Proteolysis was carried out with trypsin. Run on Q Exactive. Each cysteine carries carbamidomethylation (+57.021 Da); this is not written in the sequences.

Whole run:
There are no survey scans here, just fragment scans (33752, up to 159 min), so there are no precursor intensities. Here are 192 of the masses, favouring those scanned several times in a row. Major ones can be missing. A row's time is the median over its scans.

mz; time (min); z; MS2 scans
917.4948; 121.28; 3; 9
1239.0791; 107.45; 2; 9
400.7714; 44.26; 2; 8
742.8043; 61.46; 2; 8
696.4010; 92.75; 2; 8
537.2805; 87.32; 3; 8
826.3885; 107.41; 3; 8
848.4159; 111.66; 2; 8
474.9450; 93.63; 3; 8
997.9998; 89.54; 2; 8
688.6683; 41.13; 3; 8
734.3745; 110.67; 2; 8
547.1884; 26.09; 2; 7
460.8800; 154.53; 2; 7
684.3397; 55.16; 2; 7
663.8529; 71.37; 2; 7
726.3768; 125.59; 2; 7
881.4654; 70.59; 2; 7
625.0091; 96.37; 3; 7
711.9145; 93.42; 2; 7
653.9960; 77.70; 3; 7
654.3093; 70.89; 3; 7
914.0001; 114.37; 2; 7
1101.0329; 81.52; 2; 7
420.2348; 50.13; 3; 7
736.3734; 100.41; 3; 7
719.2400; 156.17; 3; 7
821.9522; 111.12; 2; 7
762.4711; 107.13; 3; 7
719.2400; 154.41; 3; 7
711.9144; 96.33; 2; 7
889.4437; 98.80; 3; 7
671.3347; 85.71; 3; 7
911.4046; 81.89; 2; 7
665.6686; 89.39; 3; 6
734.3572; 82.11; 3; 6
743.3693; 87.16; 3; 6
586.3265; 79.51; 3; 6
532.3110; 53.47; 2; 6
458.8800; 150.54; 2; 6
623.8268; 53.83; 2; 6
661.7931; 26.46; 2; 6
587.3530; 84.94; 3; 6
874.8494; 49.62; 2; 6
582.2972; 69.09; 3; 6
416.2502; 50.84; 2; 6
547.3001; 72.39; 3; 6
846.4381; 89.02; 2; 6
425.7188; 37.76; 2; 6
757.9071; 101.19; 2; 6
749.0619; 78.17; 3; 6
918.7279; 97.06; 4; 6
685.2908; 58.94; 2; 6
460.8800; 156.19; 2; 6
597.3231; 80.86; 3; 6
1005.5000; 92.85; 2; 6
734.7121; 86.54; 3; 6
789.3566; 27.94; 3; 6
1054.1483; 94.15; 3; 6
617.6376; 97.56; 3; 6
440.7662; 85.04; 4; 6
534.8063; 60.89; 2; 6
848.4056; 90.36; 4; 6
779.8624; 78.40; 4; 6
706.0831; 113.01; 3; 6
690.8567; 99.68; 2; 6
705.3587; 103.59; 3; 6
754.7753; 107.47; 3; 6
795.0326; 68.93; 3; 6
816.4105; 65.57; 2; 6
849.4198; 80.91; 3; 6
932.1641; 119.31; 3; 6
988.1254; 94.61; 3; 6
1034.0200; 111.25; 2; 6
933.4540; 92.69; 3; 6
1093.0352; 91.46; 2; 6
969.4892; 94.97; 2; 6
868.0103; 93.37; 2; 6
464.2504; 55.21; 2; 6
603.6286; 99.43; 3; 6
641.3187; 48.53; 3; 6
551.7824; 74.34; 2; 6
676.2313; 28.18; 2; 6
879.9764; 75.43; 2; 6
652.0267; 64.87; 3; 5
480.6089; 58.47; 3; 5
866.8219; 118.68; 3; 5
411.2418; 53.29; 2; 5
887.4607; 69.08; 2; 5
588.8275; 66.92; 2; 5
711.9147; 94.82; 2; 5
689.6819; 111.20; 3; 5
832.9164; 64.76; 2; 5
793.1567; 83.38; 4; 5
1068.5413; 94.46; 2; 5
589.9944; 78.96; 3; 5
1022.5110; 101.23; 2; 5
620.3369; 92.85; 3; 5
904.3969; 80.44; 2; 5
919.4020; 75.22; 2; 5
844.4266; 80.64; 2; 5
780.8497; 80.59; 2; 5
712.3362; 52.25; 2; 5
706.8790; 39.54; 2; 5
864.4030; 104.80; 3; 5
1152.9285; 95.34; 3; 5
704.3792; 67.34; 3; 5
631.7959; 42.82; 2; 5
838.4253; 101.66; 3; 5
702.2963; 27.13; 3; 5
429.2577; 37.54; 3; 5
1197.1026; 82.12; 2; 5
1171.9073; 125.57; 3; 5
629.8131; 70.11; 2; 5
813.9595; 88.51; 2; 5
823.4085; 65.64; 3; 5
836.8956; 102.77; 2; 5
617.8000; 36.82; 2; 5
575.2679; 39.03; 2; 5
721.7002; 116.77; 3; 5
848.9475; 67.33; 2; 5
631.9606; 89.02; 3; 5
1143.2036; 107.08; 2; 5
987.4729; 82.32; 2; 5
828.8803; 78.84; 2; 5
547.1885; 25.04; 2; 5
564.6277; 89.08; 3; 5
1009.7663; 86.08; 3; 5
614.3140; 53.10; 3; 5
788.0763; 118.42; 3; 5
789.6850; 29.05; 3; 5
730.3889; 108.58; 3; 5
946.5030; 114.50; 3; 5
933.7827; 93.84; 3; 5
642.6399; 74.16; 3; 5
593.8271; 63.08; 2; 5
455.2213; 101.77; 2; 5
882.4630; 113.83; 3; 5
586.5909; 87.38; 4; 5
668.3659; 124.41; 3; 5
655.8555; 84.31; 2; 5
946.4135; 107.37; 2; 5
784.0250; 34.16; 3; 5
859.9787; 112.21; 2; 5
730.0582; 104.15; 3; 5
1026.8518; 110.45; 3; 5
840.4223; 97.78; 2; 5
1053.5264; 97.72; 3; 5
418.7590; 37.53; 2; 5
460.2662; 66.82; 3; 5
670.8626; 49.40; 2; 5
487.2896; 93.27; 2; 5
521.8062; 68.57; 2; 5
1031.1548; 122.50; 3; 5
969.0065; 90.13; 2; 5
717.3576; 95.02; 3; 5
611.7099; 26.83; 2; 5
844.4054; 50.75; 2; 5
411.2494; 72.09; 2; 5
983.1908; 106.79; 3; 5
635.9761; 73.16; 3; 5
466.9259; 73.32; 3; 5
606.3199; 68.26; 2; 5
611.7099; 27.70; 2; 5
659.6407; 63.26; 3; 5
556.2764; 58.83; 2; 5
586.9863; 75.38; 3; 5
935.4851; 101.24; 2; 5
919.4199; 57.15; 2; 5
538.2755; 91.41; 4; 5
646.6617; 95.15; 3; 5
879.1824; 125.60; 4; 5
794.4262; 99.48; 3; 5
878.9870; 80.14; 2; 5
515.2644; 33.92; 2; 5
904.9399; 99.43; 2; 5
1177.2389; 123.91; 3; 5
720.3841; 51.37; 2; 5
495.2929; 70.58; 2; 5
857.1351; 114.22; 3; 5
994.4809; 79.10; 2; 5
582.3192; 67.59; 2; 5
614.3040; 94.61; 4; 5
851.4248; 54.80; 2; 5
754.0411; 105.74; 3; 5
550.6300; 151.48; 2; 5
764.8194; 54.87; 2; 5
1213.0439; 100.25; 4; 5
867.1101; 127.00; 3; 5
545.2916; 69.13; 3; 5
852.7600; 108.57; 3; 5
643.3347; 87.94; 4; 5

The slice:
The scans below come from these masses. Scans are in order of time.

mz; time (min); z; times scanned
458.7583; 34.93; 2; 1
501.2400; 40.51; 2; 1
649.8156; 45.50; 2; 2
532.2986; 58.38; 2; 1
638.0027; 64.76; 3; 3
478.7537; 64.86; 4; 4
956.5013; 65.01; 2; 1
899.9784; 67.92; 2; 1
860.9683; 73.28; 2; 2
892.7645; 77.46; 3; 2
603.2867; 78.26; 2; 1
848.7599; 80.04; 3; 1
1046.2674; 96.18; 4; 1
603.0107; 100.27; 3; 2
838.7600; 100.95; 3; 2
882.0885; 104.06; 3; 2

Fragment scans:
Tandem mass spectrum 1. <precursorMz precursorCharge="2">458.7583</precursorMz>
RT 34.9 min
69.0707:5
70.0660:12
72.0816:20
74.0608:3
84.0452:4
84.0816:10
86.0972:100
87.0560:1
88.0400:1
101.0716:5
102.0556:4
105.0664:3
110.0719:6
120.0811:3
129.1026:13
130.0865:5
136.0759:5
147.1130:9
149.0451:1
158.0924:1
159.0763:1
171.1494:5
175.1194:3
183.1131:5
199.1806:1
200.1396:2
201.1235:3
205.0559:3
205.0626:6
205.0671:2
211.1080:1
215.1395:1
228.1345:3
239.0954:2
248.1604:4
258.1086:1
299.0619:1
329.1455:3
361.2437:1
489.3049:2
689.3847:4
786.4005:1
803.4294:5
Annotated peaks: 74.0608 -> imm. T | 84.0452 -> imm. E-H2O | 84.0816 -> imm. K-NH3 | 86.0972 -> imm. L/I | 87.0560 -> imm. N | 101.0716 -> imm. Q | 102.0556 -> imm. E | 129.1026 -> y1-H2O+ | 130.0865 -> y1-NH3+ | 147.1130 -> y1+ | 200.1396 -> a2+ | 211.1080 -> b2-NH3+ | 215.1395 -> IT internal | 228.1345 -> b2+ | 248.1604 -> y2+ | 258.1086 -> EQ internal | 329.1455 -> AEQ internal | 361.2437 -> y3+ | 489.3049 -> y4+ | 689.3847 -> y6+ | 786.4005 -> y7-NH3+ | 803.4294 -> y7+
Ranking:
1. INAEQITK, confident, 99%

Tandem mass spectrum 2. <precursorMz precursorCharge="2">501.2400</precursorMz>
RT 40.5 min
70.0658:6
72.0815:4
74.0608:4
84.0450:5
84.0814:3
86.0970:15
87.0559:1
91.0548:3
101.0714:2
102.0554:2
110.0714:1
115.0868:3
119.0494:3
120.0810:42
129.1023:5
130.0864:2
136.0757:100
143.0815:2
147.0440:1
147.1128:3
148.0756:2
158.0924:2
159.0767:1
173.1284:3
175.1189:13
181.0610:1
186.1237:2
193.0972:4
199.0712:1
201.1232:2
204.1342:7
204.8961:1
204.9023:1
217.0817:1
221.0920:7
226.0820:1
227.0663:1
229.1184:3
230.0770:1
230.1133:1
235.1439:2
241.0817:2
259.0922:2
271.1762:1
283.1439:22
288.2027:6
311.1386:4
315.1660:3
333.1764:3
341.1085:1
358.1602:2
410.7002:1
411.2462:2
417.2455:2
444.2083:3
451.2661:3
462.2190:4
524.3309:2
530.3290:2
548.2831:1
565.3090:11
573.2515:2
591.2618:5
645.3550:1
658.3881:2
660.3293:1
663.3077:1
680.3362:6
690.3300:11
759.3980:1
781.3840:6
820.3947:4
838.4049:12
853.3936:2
Annotated peaks: 74.0608 -> imm. T | 86.0970 -> imm. L/I | 87.0559 -> imm. N | 136.0757 -> imm. Y | 158.0924 -> y1-NH3+ | 159.0767 -> GT internal | 175.1189 -> y1+ | 193.0972 -> a2+ | 199.0712 -> TD-H2O internal | 217.0817 -> TD internal | 221.0920 -> b2+ | 230.0770 -> DN internal | 271.1762 -> y2-NH3+ | 288.2027 -> y2+ | 410.7002 -> y7-H2O++ | 451.2661 -> y3+ | 548.2831 -> y4-NH3+ | 565.3090 -> y4+ | 663.3077 -> y5-NH3+ | 680.3362 -> y5+ | 781.3840 -> y6+ | 820.3947 -> y7-H2O+ | 838.4049 -> y7+
Ranking:
1. YGTDNYIR, confident, 99%

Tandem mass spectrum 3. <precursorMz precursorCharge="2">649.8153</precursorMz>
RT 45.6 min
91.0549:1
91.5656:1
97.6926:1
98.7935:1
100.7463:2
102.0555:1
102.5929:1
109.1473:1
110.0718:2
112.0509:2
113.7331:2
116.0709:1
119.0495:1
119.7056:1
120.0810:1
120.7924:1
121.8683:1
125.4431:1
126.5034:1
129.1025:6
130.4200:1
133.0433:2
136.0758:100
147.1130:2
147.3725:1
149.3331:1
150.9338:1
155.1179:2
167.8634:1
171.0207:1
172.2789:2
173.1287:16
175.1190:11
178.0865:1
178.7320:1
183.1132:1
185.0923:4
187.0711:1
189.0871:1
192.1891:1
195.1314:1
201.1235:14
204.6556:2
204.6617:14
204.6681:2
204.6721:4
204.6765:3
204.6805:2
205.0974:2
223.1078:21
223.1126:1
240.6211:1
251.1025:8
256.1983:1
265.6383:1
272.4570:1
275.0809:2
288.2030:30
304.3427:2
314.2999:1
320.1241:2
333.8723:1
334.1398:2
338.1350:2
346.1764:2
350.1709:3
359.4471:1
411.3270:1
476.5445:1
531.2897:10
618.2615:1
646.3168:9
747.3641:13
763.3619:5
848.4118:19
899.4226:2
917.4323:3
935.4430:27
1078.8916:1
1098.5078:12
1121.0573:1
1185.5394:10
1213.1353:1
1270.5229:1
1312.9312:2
Annotated peaks: 136.0758 -> imm. Y | 173.1287 -> a2+ | 175.1190 -> y1+ | 183.1132 -> b2-H2O+ | 189.0871 -> ST internal | 201.1235 -> b2+ | 223.1078 -> SY-CO internal | 251.1025 -> SY internal | 288.2030 -> y2+ | 320.1241 -> SYS-H2O internal | 338.1350 -> SYS internal | 346.1764 -> b3-H2O+ | 531.2897 -> y4+ | 646.3168 -> y5+ | 747.3641 -> y6+ | 848.4118 -> y7+ | 917.4323 -> y8-H2O+ | 935.4430 -> y8+ | 1098.5078 -> y9+ | 1185.5394 -> y10+
Ranking:
1. LSYSTTDQDLR, confident, 99%

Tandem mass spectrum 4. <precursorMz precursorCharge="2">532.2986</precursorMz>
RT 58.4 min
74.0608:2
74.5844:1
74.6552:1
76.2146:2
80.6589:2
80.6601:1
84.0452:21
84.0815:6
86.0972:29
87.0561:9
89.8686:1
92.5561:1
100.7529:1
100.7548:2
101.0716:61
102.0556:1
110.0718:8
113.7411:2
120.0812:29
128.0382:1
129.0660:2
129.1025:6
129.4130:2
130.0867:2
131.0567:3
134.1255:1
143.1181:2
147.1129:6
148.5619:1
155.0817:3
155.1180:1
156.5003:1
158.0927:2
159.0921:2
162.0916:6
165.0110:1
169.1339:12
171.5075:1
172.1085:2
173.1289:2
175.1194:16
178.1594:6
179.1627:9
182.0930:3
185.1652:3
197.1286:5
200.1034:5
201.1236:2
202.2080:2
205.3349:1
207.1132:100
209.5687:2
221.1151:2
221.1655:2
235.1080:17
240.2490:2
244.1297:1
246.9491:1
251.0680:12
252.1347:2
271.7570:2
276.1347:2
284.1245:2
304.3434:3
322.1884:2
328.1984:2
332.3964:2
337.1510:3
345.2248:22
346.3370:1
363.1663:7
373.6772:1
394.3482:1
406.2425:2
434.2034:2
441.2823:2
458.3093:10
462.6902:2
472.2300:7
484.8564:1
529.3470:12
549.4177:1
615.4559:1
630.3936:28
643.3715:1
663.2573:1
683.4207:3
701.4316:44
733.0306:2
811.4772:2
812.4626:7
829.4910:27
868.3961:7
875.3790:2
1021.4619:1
Annotated peaks: 74.0608 -> imm. T | 84.0452 -> imm. Q-NH3 | 86.0972 -> imm. L/I | 101.0716 -> imm. Q | 120.0812 -> imm. F | 158.0927 -> y1-NH3+ | 172.1085 -> QA-CO internal | 175.1194 -> y1+ | 200.1034 -> QA internal | 207.1132 -> a2+ | 235.1080 -> b2+ | 244.1297 -> ATA internal | 276.1347 -> FQ internal | 328.1984 -> y3-NH3+ | 345.2248 -> y3+ | 363.1663 -> b3+ | 406.2425 -> y8-H2O++ | 434.2034 -> b4+ | 441.2823 -> y4-NH3+ | 458.3093 -> y4+ | 529.3470 -> y5+ | 630.3936 -> y6+ | 683.4207 -> y7-H2O+ | 701.4316 -> y7+ | 811.4772 -> y8-H2O+ | 812.4626 -> y8-NH3+ | 829.4910 -> y8+
Ranking:
1. SFQATAIGIR, confident, 99%

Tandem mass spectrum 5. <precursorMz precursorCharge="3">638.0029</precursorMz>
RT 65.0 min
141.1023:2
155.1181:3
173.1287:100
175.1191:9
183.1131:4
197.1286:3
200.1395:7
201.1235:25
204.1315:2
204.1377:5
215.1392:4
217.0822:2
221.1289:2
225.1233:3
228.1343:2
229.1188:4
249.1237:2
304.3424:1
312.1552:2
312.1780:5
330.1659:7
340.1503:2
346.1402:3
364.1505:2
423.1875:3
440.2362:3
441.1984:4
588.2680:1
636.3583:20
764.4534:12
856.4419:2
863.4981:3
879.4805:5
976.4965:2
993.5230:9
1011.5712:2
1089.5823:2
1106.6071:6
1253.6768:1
Annotated peaks: 173.1287 -> a2+ | 175.1191 -> y1+ | 183.1131 -> b2-H2O+ | 197.1286 -> PV internal | 200.1395 -> LN-CO internal | 201.1235 -> b2+ | 217.0822 -> DT internal | 221.1289 -> TF-CO internal | 228.1343 -> LN internal | 229.1188 -> VE internal | 249.1237 -> TF internal | 312.1552 -> b3-H2O+ | 312.1780 -> y2+ | 330.1659 -> b3+ | 346.1402 -> DTF-H2O internal | 364.1505 -> DTF internal | 440.2362 -> y3+ | 636.3583 -> y5+ | 764.4534 -> y6+ | 856.4419 -> y14++ | 879.4805 -> y7+ | 976.4965 -> y8-NH3+ | 993.5230 -> y8+ | 1089.5823 -> y9-NH3+ | 1106.6071 -> y9+ | 1253.6768 -> y10+
Ranking:
1. TVELDTFLNDKPVQHR, confident, 99%

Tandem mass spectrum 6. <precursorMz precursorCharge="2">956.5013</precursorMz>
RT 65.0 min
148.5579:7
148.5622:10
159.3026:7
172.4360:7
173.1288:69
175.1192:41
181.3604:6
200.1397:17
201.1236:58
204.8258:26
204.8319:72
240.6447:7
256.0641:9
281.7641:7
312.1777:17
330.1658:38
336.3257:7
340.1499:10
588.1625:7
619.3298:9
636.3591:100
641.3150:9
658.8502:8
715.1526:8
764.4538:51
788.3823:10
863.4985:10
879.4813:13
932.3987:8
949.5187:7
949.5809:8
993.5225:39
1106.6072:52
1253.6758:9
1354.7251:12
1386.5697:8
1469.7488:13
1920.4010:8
The same neutral mass as scan 5, at another charge and at about the same time. Shared peaks include scan 5's y1+, y2+, y5+, y6+, y7+, y8+, y9+ and y10+.
Annotated peaks: 173.1288 -> a2+ | 175.1192 -> y1+ | 201.1236 -> b2+ | 312.1777 -> y2+ | 330.1658 -> b3+ | 619.3298 -> y5-NH3+ | 636.3591 -> y5+ | 641.3150 -> b6-H2O+ | 764.4538 -> y6+ | 788.3823 -> b7-H2O+ | 879.4813 -> y7+ | 993.5225 -> y8+ | 1106.6072 -> y9+ | 1253.6758 -> y10+ | 1354.7251 -> y11+ | 1469.7488 -> y12+
Ranking:
1. TVELDTFLNDKPVQHR, confident, 99%

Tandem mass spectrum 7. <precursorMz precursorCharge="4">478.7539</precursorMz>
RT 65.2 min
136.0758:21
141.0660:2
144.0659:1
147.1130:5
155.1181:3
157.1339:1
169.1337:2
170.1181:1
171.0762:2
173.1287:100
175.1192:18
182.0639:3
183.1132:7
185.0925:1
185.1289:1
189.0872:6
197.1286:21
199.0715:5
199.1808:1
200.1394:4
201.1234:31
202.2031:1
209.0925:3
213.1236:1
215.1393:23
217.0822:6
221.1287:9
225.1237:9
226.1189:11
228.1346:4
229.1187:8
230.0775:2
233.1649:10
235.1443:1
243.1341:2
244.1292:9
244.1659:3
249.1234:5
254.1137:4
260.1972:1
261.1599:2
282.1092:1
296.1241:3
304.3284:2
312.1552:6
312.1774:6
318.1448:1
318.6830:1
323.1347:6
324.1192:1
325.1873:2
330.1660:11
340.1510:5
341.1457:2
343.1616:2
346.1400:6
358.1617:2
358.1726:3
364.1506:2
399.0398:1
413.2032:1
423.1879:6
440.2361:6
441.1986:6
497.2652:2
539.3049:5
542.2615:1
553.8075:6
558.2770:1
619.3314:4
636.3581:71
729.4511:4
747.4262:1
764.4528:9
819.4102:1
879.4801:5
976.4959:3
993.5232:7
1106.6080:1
The same neutral mass as scan 5, in a different charge state and at about the same time. The peaks in common include that scan's y1+, y2+, y3+, y5+, y6+, y7+, y8+ and y9+.
Annotated peaks: 169.1337 -> PV-CO internal | 173.1287 -> a2+ | 175.1192 -> y1+ | 183.1132 -> b2-H2O+ | 189.0872 -> DT-CO internal | 197.1286 -> PV internal | 199.0715 -> DT-H2O internal | 200.1394 -> LN-CO internal | 201.1234 -> b2+ | 215.1393 -> EL-CO internal | 217.0822 -> DT internal | 221.1287 -> TF-CO internal | 225.1237 -> EL-H2O internal | 228.1346 -> LN internal | 229.1187 -> VE internal | 230.0775 -> ND internal | 233.1649 -> FL-CO internal | 243.1341 -> EL internal | 244.1292 -> DK internal | 249.1234 -> TF internal | 261.1599 -> FL internal | 312.1552 -> b3-H2O+ | 312.1774 -> y2+ | 318.6830 -> y5++ | 325.1873 -> PVQ internal | 330.1660 -> b3+ | 340.1510 -> ELD-H2O internal | 343.1616 -> LND internal | 346.1400 -> DTF-H2O internal | 358.1617 -> ELD internal | 358.1726 -> NDK internal | 364.1506 -> DTF internal | 440.2361 -> y3+ | 497.2652 -> y8++ | 539.3049 -> y4+ | 553.8075 -> y9++ | 558.2770 -> b5+ | 619.3314 -> y5-NH3+ | 636.3581 -> y5+ | 747.4262 -> y6-NH3+ | 764.4528 -> y6+ | 879.4801 -> y7+ | 976.4959 -> y8-NH3+ | 993.5232 -> y8+ | 1106.6080 -> y9+
Ranking:
1. TVELDTFLNDKPVQHR, confident, 99%

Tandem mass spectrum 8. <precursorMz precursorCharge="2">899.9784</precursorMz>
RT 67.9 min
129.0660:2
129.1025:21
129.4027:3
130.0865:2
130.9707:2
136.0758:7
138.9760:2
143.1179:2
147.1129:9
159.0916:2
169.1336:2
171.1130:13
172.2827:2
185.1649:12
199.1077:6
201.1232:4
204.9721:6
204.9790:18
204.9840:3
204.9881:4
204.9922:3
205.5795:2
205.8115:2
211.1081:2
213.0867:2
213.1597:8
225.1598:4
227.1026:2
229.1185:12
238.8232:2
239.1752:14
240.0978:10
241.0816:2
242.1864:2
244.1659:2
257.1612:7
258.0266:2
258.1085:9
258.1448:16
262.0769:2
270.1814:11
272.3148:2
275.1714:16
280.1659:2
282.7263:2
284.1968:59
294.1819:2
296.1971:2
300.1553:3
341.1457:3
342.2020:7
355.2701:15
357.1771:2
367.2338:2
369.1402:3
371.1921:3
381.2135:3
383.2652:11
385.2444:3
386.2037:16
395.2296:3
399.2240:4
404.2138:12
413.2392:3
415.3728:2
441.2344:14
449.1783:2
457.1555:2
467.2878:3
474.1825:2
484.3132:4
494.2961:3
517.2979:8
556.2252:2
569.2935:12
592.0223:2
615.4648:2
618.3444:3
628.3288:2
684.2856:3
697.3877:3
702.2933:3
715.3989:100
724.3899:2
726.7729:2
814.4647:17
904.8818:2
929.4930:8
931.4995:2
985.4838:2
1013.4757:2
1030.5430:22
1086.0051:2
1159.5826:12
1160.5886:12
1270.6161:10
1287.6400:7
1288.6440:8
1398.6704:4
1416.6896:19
Annotated peaks: 129.1025 -> y1-H2O+ | 130.0865 -> y1-NH3+ | 143.1179 -> a2+ | 147.1129 -> y1+ | 171.1130 -> b2+ | 185.1649 -> LV-CO internal | 199.1077 -> PT internal | 201.1232 -> VE-CO internal | 211.1081 -> VE-H2O internal | 213.1597 -> LV internal | 229.1185 -> VE internal | 240.0978 -> EQ-H2O internal | 257.1612 -> y2-H2O+ | 258.1085 -> EQ internal | 258.1448 -> y2-NH3+ | 270.1814 -> GLV internal | 275.1714 -> y2+ | 284.1968 -> b3+ | 342.2020 -> LVE internal | 355.2701 -> a4+ | 357.1771 -> VEQ internal | 371.1921 -> LEQ internal | 383.2652 -> b4+ | 386.2037 -> y3-H2O+ | 399.2240 -> GLVE internal | 404.2138 -> y3+ | 441.2344 -> PTLE internal | 474.1825 -> QETD internal | 494.2961 -> b5-H2O+ | 517.2979 -> y4+ | 569.2935 -> PTLEQ internal | 618.3444 -> y5+ | 697.3877 -> y6-H2O+ | 715.3989 -> y6+ | 814.4647 -> y7+ | 929.4930 -> y8+ | 985.4838 -> b9+ | 1030.5430 -> y9+ | 1159.5826 -> y10+ | 1160.5886 -> y10+ isotope | 1270.6161 -> y11-NH3+ | 1287.6400 -> y11+ | 1288.6440 -> y11+ isotope | 1398.6704 -> y12-H2O+ | 1416.6896 -> y12+
Ranking:
1. LGLVEQETDVPTLEQK, confident, 99%

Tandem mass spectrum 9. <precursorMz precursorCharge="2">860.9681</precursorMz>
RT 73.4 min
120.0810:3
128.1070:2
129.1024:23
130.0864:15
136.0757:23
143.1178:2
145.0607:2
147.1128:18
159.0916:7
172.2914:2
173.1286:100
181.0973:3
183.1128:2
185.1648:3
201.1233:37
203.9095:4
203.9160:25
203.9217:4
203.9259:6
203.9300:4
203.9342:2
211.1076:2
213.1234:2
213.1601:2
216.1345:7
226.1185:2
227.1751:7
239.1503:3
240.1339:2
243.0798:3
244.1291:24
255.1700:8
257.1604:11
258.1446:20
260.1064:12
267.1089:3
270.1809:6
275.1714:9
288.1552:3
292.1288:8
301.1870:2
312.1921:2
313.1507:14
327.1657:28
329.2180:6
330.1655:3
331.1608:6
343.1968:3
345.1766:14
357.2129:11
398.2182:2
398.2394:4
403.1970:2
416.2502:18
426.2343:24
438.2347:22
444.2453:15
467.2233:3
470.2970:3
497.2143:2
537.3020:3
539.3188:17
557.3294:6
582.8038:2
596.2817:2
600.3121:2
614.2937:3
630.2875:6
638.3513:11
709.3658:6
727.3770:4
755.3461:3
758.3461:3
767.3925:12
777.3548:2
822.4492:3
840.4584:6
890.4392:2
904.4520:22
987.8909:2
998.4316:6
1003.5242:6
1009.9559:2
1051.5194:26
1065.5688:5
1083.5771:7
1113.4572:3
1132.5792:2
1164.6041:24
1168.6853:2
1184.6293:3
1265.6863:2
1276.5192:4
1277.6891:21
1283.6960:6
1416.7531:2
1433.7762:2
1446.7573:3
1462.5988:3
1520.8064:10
Annotated peaks: 120.0810 -> imm. F | 129.1024 -> y1-H2O+ | 130.0864 -> y1-NH3+ | 136.0757 -> imm. Y | 145.0607 -> SG internal | 147.1128 -> y1+ | 173.1286 -> a2+ | 183.1128 -> b2-H2O+ | 185.1648 -> VI-CO internal | 201.1233 -> b2+ | 213.1601 -> VI internal | 226.1185 -> SGV-H2O internal | 227.1751 -> IL internal | 244.1291 -> SGV internal | 257.1604 -> y2-H2O+ | 258.1446 -> y2-NH3+ | 267.1089 -> HE internal | 270.1809 -> GVI internal | 275.1714 -> y2+ | 288.1552 -> b3+ | 292.1288 -> YQ internal | 327.1657 -> b4-H2O+ | 330.1655 -> ETV internal | 345.1766 -> b4+ | 357.2129 -> ISGV internal | 398.2182 -> LFH internal | 416.2502 -> a5+ | 426.2343 -> b5-H2O+ | 438.2347 -> y3+ | 444.2453 -> b5+ | 467.2233 -> HETV internal | 537.3020 -> y4+ | 539.3188 -> b6-H2O+ | 557.3294 -> b6+ | 582.8038 -> y9++ | 638.3513 -> y5+ | 767.3925 -> y6+ | 904.4520 -> y7+ | 1051.5194 -> y8+ | 1065.5688 -> b10-H2O+ | 1083.5771 -> b10+ | 1164.6041 -> y9+ | 1184.6293 -> b11+ | 1265.6863 -> b12-H2O+ | 1277.6891 -> y10+ | 1283.6960 -> b12+ | 1416.7531 -> y12-NH3+ | 1433.7762 -> y12+ | 1446.7573 -> b13+ | 1520.8064 -> y13+
Ranking:
1. SISGVILFHETVYQK, confident, 99%

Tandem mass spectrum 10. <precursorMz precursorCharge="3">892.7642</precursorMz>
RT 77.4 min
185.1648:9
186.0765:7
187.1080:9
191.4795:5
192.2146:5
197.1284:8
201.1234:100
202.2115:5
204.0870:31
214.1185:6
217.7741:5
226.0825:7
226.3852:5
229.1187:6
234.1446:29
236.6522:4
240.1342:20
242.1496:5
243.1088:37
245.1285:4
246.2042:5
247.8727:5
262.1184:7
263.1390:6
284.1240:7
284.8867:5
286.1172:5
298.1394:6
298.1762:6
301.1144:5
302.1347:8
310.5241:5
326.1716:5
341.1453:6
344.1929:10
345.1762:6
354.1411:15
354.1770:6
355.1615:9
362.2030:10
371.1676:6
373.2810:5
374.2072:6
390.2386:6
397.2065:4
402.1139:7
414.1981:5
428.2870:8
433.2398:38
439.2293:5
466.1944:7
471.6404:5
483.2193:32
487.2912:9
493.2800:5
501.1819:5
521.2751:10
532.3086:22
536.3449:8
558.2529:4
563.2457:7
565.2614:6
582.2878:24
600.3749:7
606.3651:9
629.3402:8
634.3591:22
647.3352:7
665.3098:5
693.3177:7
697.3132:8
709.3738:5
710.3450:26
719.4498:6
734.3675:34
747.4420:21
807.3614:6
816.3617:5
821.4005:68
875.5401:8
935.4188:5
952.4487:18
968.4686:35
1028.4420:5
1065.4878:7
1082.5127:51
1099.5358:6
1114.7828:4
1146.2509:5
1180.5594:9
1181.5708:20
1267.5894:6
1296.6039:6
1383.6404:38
Annotated peaks: 201.1234 -> a2+ | 214.1185 -> VN internal | 229.1187 -> b2+ | 234.1446 -> y2+ | 240.1342 -> PAA internal | 242.1496 -> QI internal | 243.1088 -> QN internal | 262.1184 -> NF internal | 284.1240 -> SDV-H2O internal | 298.1762 -> a3+ | 302.1347 -> SDV internal | 326.1716 -> b3+ | 344.1929 -> y3-H2O+ | 345.1762 -> y3-NH3+ | 354.1770 -> PAAN internal | 362.2030 -> y3+ | 371.1676 -> QNQ internal | 397.2065 -> b4+ | 414.1981 -> ANEV internal | 433.2398 -> y4+ | 483.2193 -> PAANE internal | 532.3086 -> y5+ | 565.2614 -> b6-NH3+ | 582.2878 -> b6+ | 647.3352 -> y6+ | 693.3177 -> b7-H2O+ | 734.3675 -> y7+ | 821.4005 -> y8+ | 968.4686 -> y9+ | 1065.4878 -> y10-NH3+ | 1082.5127 -> y10+ | 1180.5594 -> b11+ | 1181.5708 -> y11+ | 1296.6039 -> y12+ | 1383.6404 -> y13+
Ranking:
1. DIPAANEVQNQISDVNFSSDVAQSK, confident, 99%

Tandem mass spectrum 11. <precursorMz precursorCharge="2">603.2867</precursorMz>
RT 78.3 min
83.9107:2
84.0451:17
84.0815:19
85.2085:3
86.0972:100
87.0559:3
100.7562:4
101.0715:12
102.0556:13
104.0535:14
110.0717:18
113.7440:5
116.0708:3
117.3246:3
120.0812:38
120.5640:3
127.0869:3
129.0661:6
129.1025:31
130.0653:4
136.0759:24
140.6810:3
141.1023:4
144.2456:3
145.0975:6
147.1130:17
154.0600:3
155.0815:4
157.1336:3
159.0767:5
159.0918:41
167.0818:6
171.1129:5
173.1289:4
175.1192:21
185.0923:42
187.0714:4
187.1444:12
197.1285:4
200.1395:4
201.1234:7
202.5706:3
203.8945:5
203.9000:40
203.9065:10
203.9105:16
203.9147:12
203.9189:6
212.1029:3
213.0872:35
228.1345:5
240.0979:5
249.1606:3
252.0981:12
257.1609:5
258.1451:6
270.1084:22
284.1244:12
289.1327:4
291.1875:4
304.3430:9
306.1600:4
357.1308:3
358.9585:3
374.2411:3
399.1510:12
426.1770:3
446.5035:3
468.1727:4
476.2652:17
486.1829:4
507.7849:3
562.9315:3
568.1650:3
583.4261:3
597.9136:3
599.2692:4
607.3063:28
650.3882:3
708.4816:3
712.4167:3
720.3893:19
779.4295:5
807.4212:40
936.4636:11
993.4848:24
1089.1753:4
Annotated peaks: 84.0451 -> imm. E-H2O | 86.0972 -> imm. L/I | 102.0556 -> imm. E | 104.0535 -> imm. M | 127.0869 -> PG-CO internal | 155.0815 -> PG internal | 159.0767 -> GE-CO internal | 171.1129 -> GL internal | 173.1289 -> SI-CO internal | 175.1192 -> y1+ | 185.0923 -> a2+ | 187.0714 -> GE internal | 201.1234 -> SI internal | 213.0872 -> b2+ | 252.0981 -> b3-H2O+ | 270.1084 -> b3+ | 284.1244 -> PGE internal | 289.1327 -> y2-NH3+ | 306.1600 -> y2+ | 399.1510 -> b4+ | 468.1727 -> b5-H2O+ | 476.2652 -> y4+ | 486.1829 -> b5+ | 599.2692 -> b6+ | 607.3063 -> y5+ | 720.3893 -> y6+ | 807.4212 -> y7+ | 936.4636 -> y8+ | 993.4848 -> y9+
Ranking:
1. DPGESIMGLMR, confident, 99%

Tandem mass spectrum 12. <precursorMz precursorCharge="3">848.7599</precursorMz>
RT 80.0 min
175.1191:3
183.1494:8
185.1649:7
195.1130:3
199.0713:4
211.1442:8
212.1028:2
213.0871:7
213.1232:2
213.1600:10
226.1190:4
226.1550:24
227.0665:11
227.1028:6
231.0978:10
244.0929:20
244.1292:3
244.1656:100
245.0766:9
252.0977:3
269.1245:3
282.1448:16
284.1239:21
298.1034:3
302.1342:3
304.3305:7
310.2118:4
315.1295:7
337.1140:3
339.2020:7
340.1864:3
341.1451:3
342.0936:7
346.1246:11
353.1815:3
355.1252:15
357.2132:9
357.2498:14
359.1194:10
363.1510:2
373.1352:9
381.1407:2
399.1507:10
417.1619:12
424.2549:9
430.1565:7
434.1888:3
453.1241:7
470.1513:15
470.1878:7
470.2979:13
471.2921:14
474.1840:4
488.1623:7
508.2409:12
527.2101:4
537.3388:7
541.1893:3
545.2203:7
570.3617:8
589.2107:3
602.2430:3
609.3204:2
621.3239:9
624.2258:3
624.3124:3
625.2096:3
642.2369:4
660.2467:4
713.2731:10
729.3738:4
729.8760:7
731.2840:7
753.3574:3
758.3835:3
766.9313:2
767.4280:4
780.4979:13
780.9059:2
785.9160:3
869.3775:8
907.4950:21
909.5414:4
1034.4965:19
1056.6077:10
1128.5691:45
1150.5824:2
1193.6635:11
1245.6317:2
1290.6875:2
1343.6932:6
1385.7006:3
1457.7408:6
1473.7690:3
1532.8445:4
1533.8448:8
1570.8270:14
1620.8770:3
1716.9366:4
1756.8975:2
Annotated peaks: 226.1550 -> y2-H2O+ | 244.1656 -> y2+ | 282.1448 -> PPS internal | 284.1239 -> b3-H2O+ | 302.1342 -> b3+ | 310.2118 -> PIV internal | 315.1295 -> QDA internal | 340.1864 -> PEI internal | 346.1246 -> TED internal | 353.1815 -> APPS internal | 355.1252 -> EDQ-H2O internal | 357.2498 -> y3+ | 359.1194 -> DQD internal | 373.1352 -> EDQ internal | 399.1507 -> b4-H2O+ | 417.1619 -> b4+ | 424.2549 -> PIVN internal | 430.1565 -> DQDA internal | 471.2921 -> y4+ | 474.1840 -> TEDQ internal | 488.1623 -> EDQD internal | 508.2409 -> PPSPE internal | 527.2101 -> b5-H2O+ | 537.3388 -> PIVNL internal | 545.2203 -> b5+ | 570.3617 -> y5+ | 621.3239 -> PPSPEI internal | 624.3124 -> PEIHF internal | 642.2369 -> b6-H2O+ | 660.2467 -> b6+ | 713.2731 -> b7-H2O+ | 731.2840 -> b7+ | 753.3574 -> PEIHFE internal | 766.9313 -> y13++ | 767.4280 -> y13++ isotope | 780.4979 -> y7+ | 907.4950 -> y16++ | 909.5414 -> y8+ | 1056.6077 -> y9+ | 1193.6635 -> y10+ | 1532.8445 -> y13+ | 1716.9366 -> y15+
Ranking:
1. ATEDQDAPPSPEIHFEPIVNLPK, confident, 99%

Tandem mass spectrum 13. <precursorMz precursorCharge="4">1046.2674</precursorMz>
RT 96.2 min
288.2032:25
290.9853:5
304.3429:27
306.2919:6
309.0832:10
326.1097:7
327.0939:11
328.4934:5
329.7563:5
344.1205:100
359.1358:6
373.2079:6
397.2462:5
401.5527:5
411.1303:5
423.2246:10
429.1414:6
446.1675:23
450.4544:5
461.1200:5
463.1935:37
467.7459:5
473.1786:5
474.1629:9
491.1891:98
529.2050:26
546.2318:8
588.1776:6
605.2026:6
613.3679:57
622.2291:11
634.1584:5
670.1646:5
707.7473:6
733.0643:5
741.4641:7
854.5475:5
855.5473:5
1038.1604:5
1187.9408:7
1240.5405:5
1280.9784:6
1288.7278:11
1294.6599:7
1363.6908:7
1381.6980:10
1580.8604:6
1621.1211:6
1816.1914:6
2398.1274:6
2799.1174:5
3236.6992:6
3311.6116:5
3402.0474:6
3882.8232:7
Annotated peaks: 288.2032 -> y2+ | 326.1097 -> b3-H2O+ | 327.0939 -> b3-NH3+ | 344.1205 -> b3+ | 397.2462 -> SPLV internal | 423.2246 -> PPLD internal | 463.1935 -> a4+ | 473.1786 -> b4-H2O+ | 474.1629 -> b4-NH3+ | 491.1891 -> b4+ | 605.2026 -> b5-NH3+ | 613.3679 -> y5+ | 622.2291 -> b5+ | 741.4641 -> y6+ | 854.5475 -> y7+ | 855.5473 -> y7+ isotope | 1288.7278 -> y11+
Ranking:
1. DNNFMPPLDSDRGETLLSPLVMCGPHGTEFLKPVELR, tentative, 60%

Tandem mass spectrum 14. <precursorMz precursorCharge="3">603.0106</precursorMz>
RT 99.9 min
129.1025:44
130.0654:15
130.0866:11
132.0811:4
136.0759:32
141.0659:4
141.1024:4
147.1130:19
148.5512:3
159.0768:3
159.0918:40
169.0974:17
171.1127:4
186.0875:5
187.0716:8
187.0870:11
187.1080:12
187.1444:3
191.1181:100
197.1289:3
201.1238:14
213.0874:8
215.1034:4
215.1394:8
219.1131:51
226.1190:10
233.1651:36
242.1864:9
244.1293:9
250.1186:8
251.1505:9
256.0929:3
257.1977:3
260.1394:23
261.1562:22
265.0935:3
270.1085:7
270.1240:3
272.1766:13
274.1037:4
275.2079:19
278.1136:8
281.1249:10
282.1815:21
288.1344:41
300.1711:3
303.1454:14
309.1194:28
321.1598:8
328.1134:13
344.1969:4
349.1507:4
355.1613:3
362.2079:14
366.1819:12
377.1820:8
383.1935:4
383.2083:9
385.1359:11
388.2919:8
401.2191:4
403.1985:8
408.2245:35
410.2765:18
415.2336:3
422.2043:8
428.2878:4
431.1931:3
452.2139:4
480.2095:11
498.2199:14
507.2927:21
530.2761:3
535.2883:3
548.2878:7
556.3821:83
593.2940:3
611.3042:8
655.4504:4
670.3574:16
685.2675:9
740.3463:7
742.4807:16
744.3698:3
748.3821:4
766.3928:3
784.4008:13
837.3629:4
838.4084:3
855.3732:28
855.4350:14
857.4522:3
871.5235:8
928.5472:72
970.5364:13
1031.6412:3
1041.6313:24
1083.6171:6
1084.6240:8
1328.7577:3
Annotated peaks: 129.1025 -> y1-H2O+ | 130.0866 -> y1-NH3+ | 147.1130 -> y1+ | 159.0918 -> imm. W | 191.1181 -> a2+ | 219.1131 -> b2+ | 256.0929 -> GES-H2O internal | 257.1977 -> y2-H2O+ | 274.1037 -> GES internal | 275.2079 -> y2+ | 282.1815 -> PAL internal | 344.1969 -> FIT-H2O internal | 362.2079 -> FIT internal | 366.1819 -> b3+ | 383.2083 -> ITW-H2O internal | 388.2919 -> y3+ | 401.2191 -> ITW internal | 410.2765 -> PALK internal | 548.2878 -> FITW internal | 556.3821 -> y5+ | 655.4504 -> y6+ | 742.4807 -> y7+ | 748.3821 -> b6-H2O+ | 766.3928 -> b6+ | 871.5235 -> y8+ | 928.5472 -> y9+ | 1041.6313 -> y10+ | 1328.7577 -> y12+
Ranking:
1. FAFITWIGESVPALKK, confident, 99%

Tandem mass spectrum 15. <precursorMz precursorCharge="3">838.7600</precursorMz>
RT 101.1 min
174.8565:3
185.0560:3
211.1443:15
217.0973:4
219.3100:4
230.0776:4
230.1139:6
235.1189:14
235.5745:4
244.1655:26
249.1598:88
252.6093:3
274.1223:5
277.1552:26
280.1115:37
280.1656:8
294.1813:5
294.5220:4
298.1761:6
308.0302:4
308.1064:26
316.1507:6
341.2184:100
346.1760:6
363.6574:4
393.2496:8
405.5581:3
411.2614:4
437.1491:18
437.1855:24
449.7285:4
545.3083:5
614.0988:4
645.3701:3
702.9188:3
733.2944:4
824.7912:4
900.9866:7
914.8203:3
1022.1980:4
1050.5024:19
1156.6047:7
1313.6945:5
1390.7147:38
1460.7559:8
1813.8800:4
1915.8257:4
Annotated peaks: nothing assigned
Ranking: no reliable match

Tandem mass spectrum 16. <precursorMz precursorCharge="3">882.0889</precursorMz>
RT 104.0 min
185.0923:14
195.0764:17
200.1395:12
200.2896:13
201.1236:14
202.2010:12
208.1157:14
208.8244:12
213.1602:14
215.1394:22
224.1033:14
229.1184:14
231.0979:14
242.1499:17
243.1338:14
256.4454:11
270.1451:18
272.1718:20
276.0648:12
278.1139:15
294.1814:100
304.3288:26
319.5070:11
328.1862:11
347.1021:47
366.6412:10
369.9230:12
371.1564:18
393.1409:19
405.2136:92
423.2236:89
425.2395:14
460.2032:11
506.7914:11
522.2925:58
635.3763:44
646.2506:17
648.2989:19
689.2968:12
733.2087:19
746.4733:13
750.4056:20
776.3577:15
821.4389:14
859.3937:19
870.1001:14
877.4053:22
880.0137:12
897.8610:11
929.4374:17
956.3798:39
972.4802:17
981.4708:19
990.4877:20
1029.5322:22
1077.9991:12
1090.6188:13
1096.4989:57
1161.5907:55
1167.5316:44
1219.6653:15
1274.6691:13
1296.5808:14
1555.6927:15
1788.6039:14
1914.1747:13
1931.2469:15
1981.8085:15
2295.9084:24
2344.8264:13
Annotated peaks: 201.1236 -> DL-CO internal | 213.1602 -> LV internal | 215.1394 -> TL internal | 229.1184 -> DL internal | 231.0979 -> TE internal | 242.1499 -> LQ internal | 276.0648 -> DC internal | 278.1139 -> YN internal | 294.1814 -> y2+ | 328.1862 -> DLV internal | 347.1021 -> ADC internal | 393.1409 -> YND internal | 405.2136 -> y3-H2O+ | 423.2236 -> y3+ | 522.2925 -> y4+ | 635.3763 -> y5+ | 648.2989 -> b6+ | 750.4056 -> y6+ | 776.3577 -> b7+ | 821.4389 -> y7+ | 859.3937 -> b8-H2O+ | 877.4053 -> b8+ | 972.4802 -> b9-H2O+ | 981.4708 -> y8+ | 990.4877 -> b9+ | 1096.4989 -> y9+ | 1167.5316 -> y10+ | 1296.5808 -> y11+ | 1555.6927 -> y14+
Ranking:
1. AAYNDLQTLVASTEADCADLVEFK, confident, 99%

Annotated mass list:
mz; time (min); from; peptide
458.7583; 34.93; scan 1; INAEQITK
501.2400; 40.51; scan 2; YGTDNYIR
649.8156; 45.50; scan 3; LSYSTTDQDLR
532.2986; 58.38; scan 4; SFQATAIGIR
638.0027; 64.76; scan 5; TVELDTFLNDKPVQHR
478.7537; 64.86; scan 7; TVELDTFLNDKPVQHR
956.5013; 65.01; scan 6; TVELDTFLNDKPVQHR
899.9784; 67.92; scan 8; LGLVEQETDVPTLEQK
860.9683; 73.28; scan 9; SISGVILFHETVYQK
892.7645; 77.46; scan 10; DIPAANEVQNQISDVNFSSDVAQSK
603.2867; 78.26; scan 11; DPGESIMGLMR
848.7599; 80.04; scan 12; ATEDQDAPPSPEIHFEPIVNLPK
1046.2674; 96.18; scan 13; DNNFMPPLDSDRGETLLSPLVMCGPHGTEFLKPVELR (uncertain)
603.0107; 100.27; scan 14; FAFITWIGESVPALKK
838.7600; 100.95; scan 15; unknown
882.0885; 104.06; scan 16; AAYNDLQTLVASTEADCADLVEFK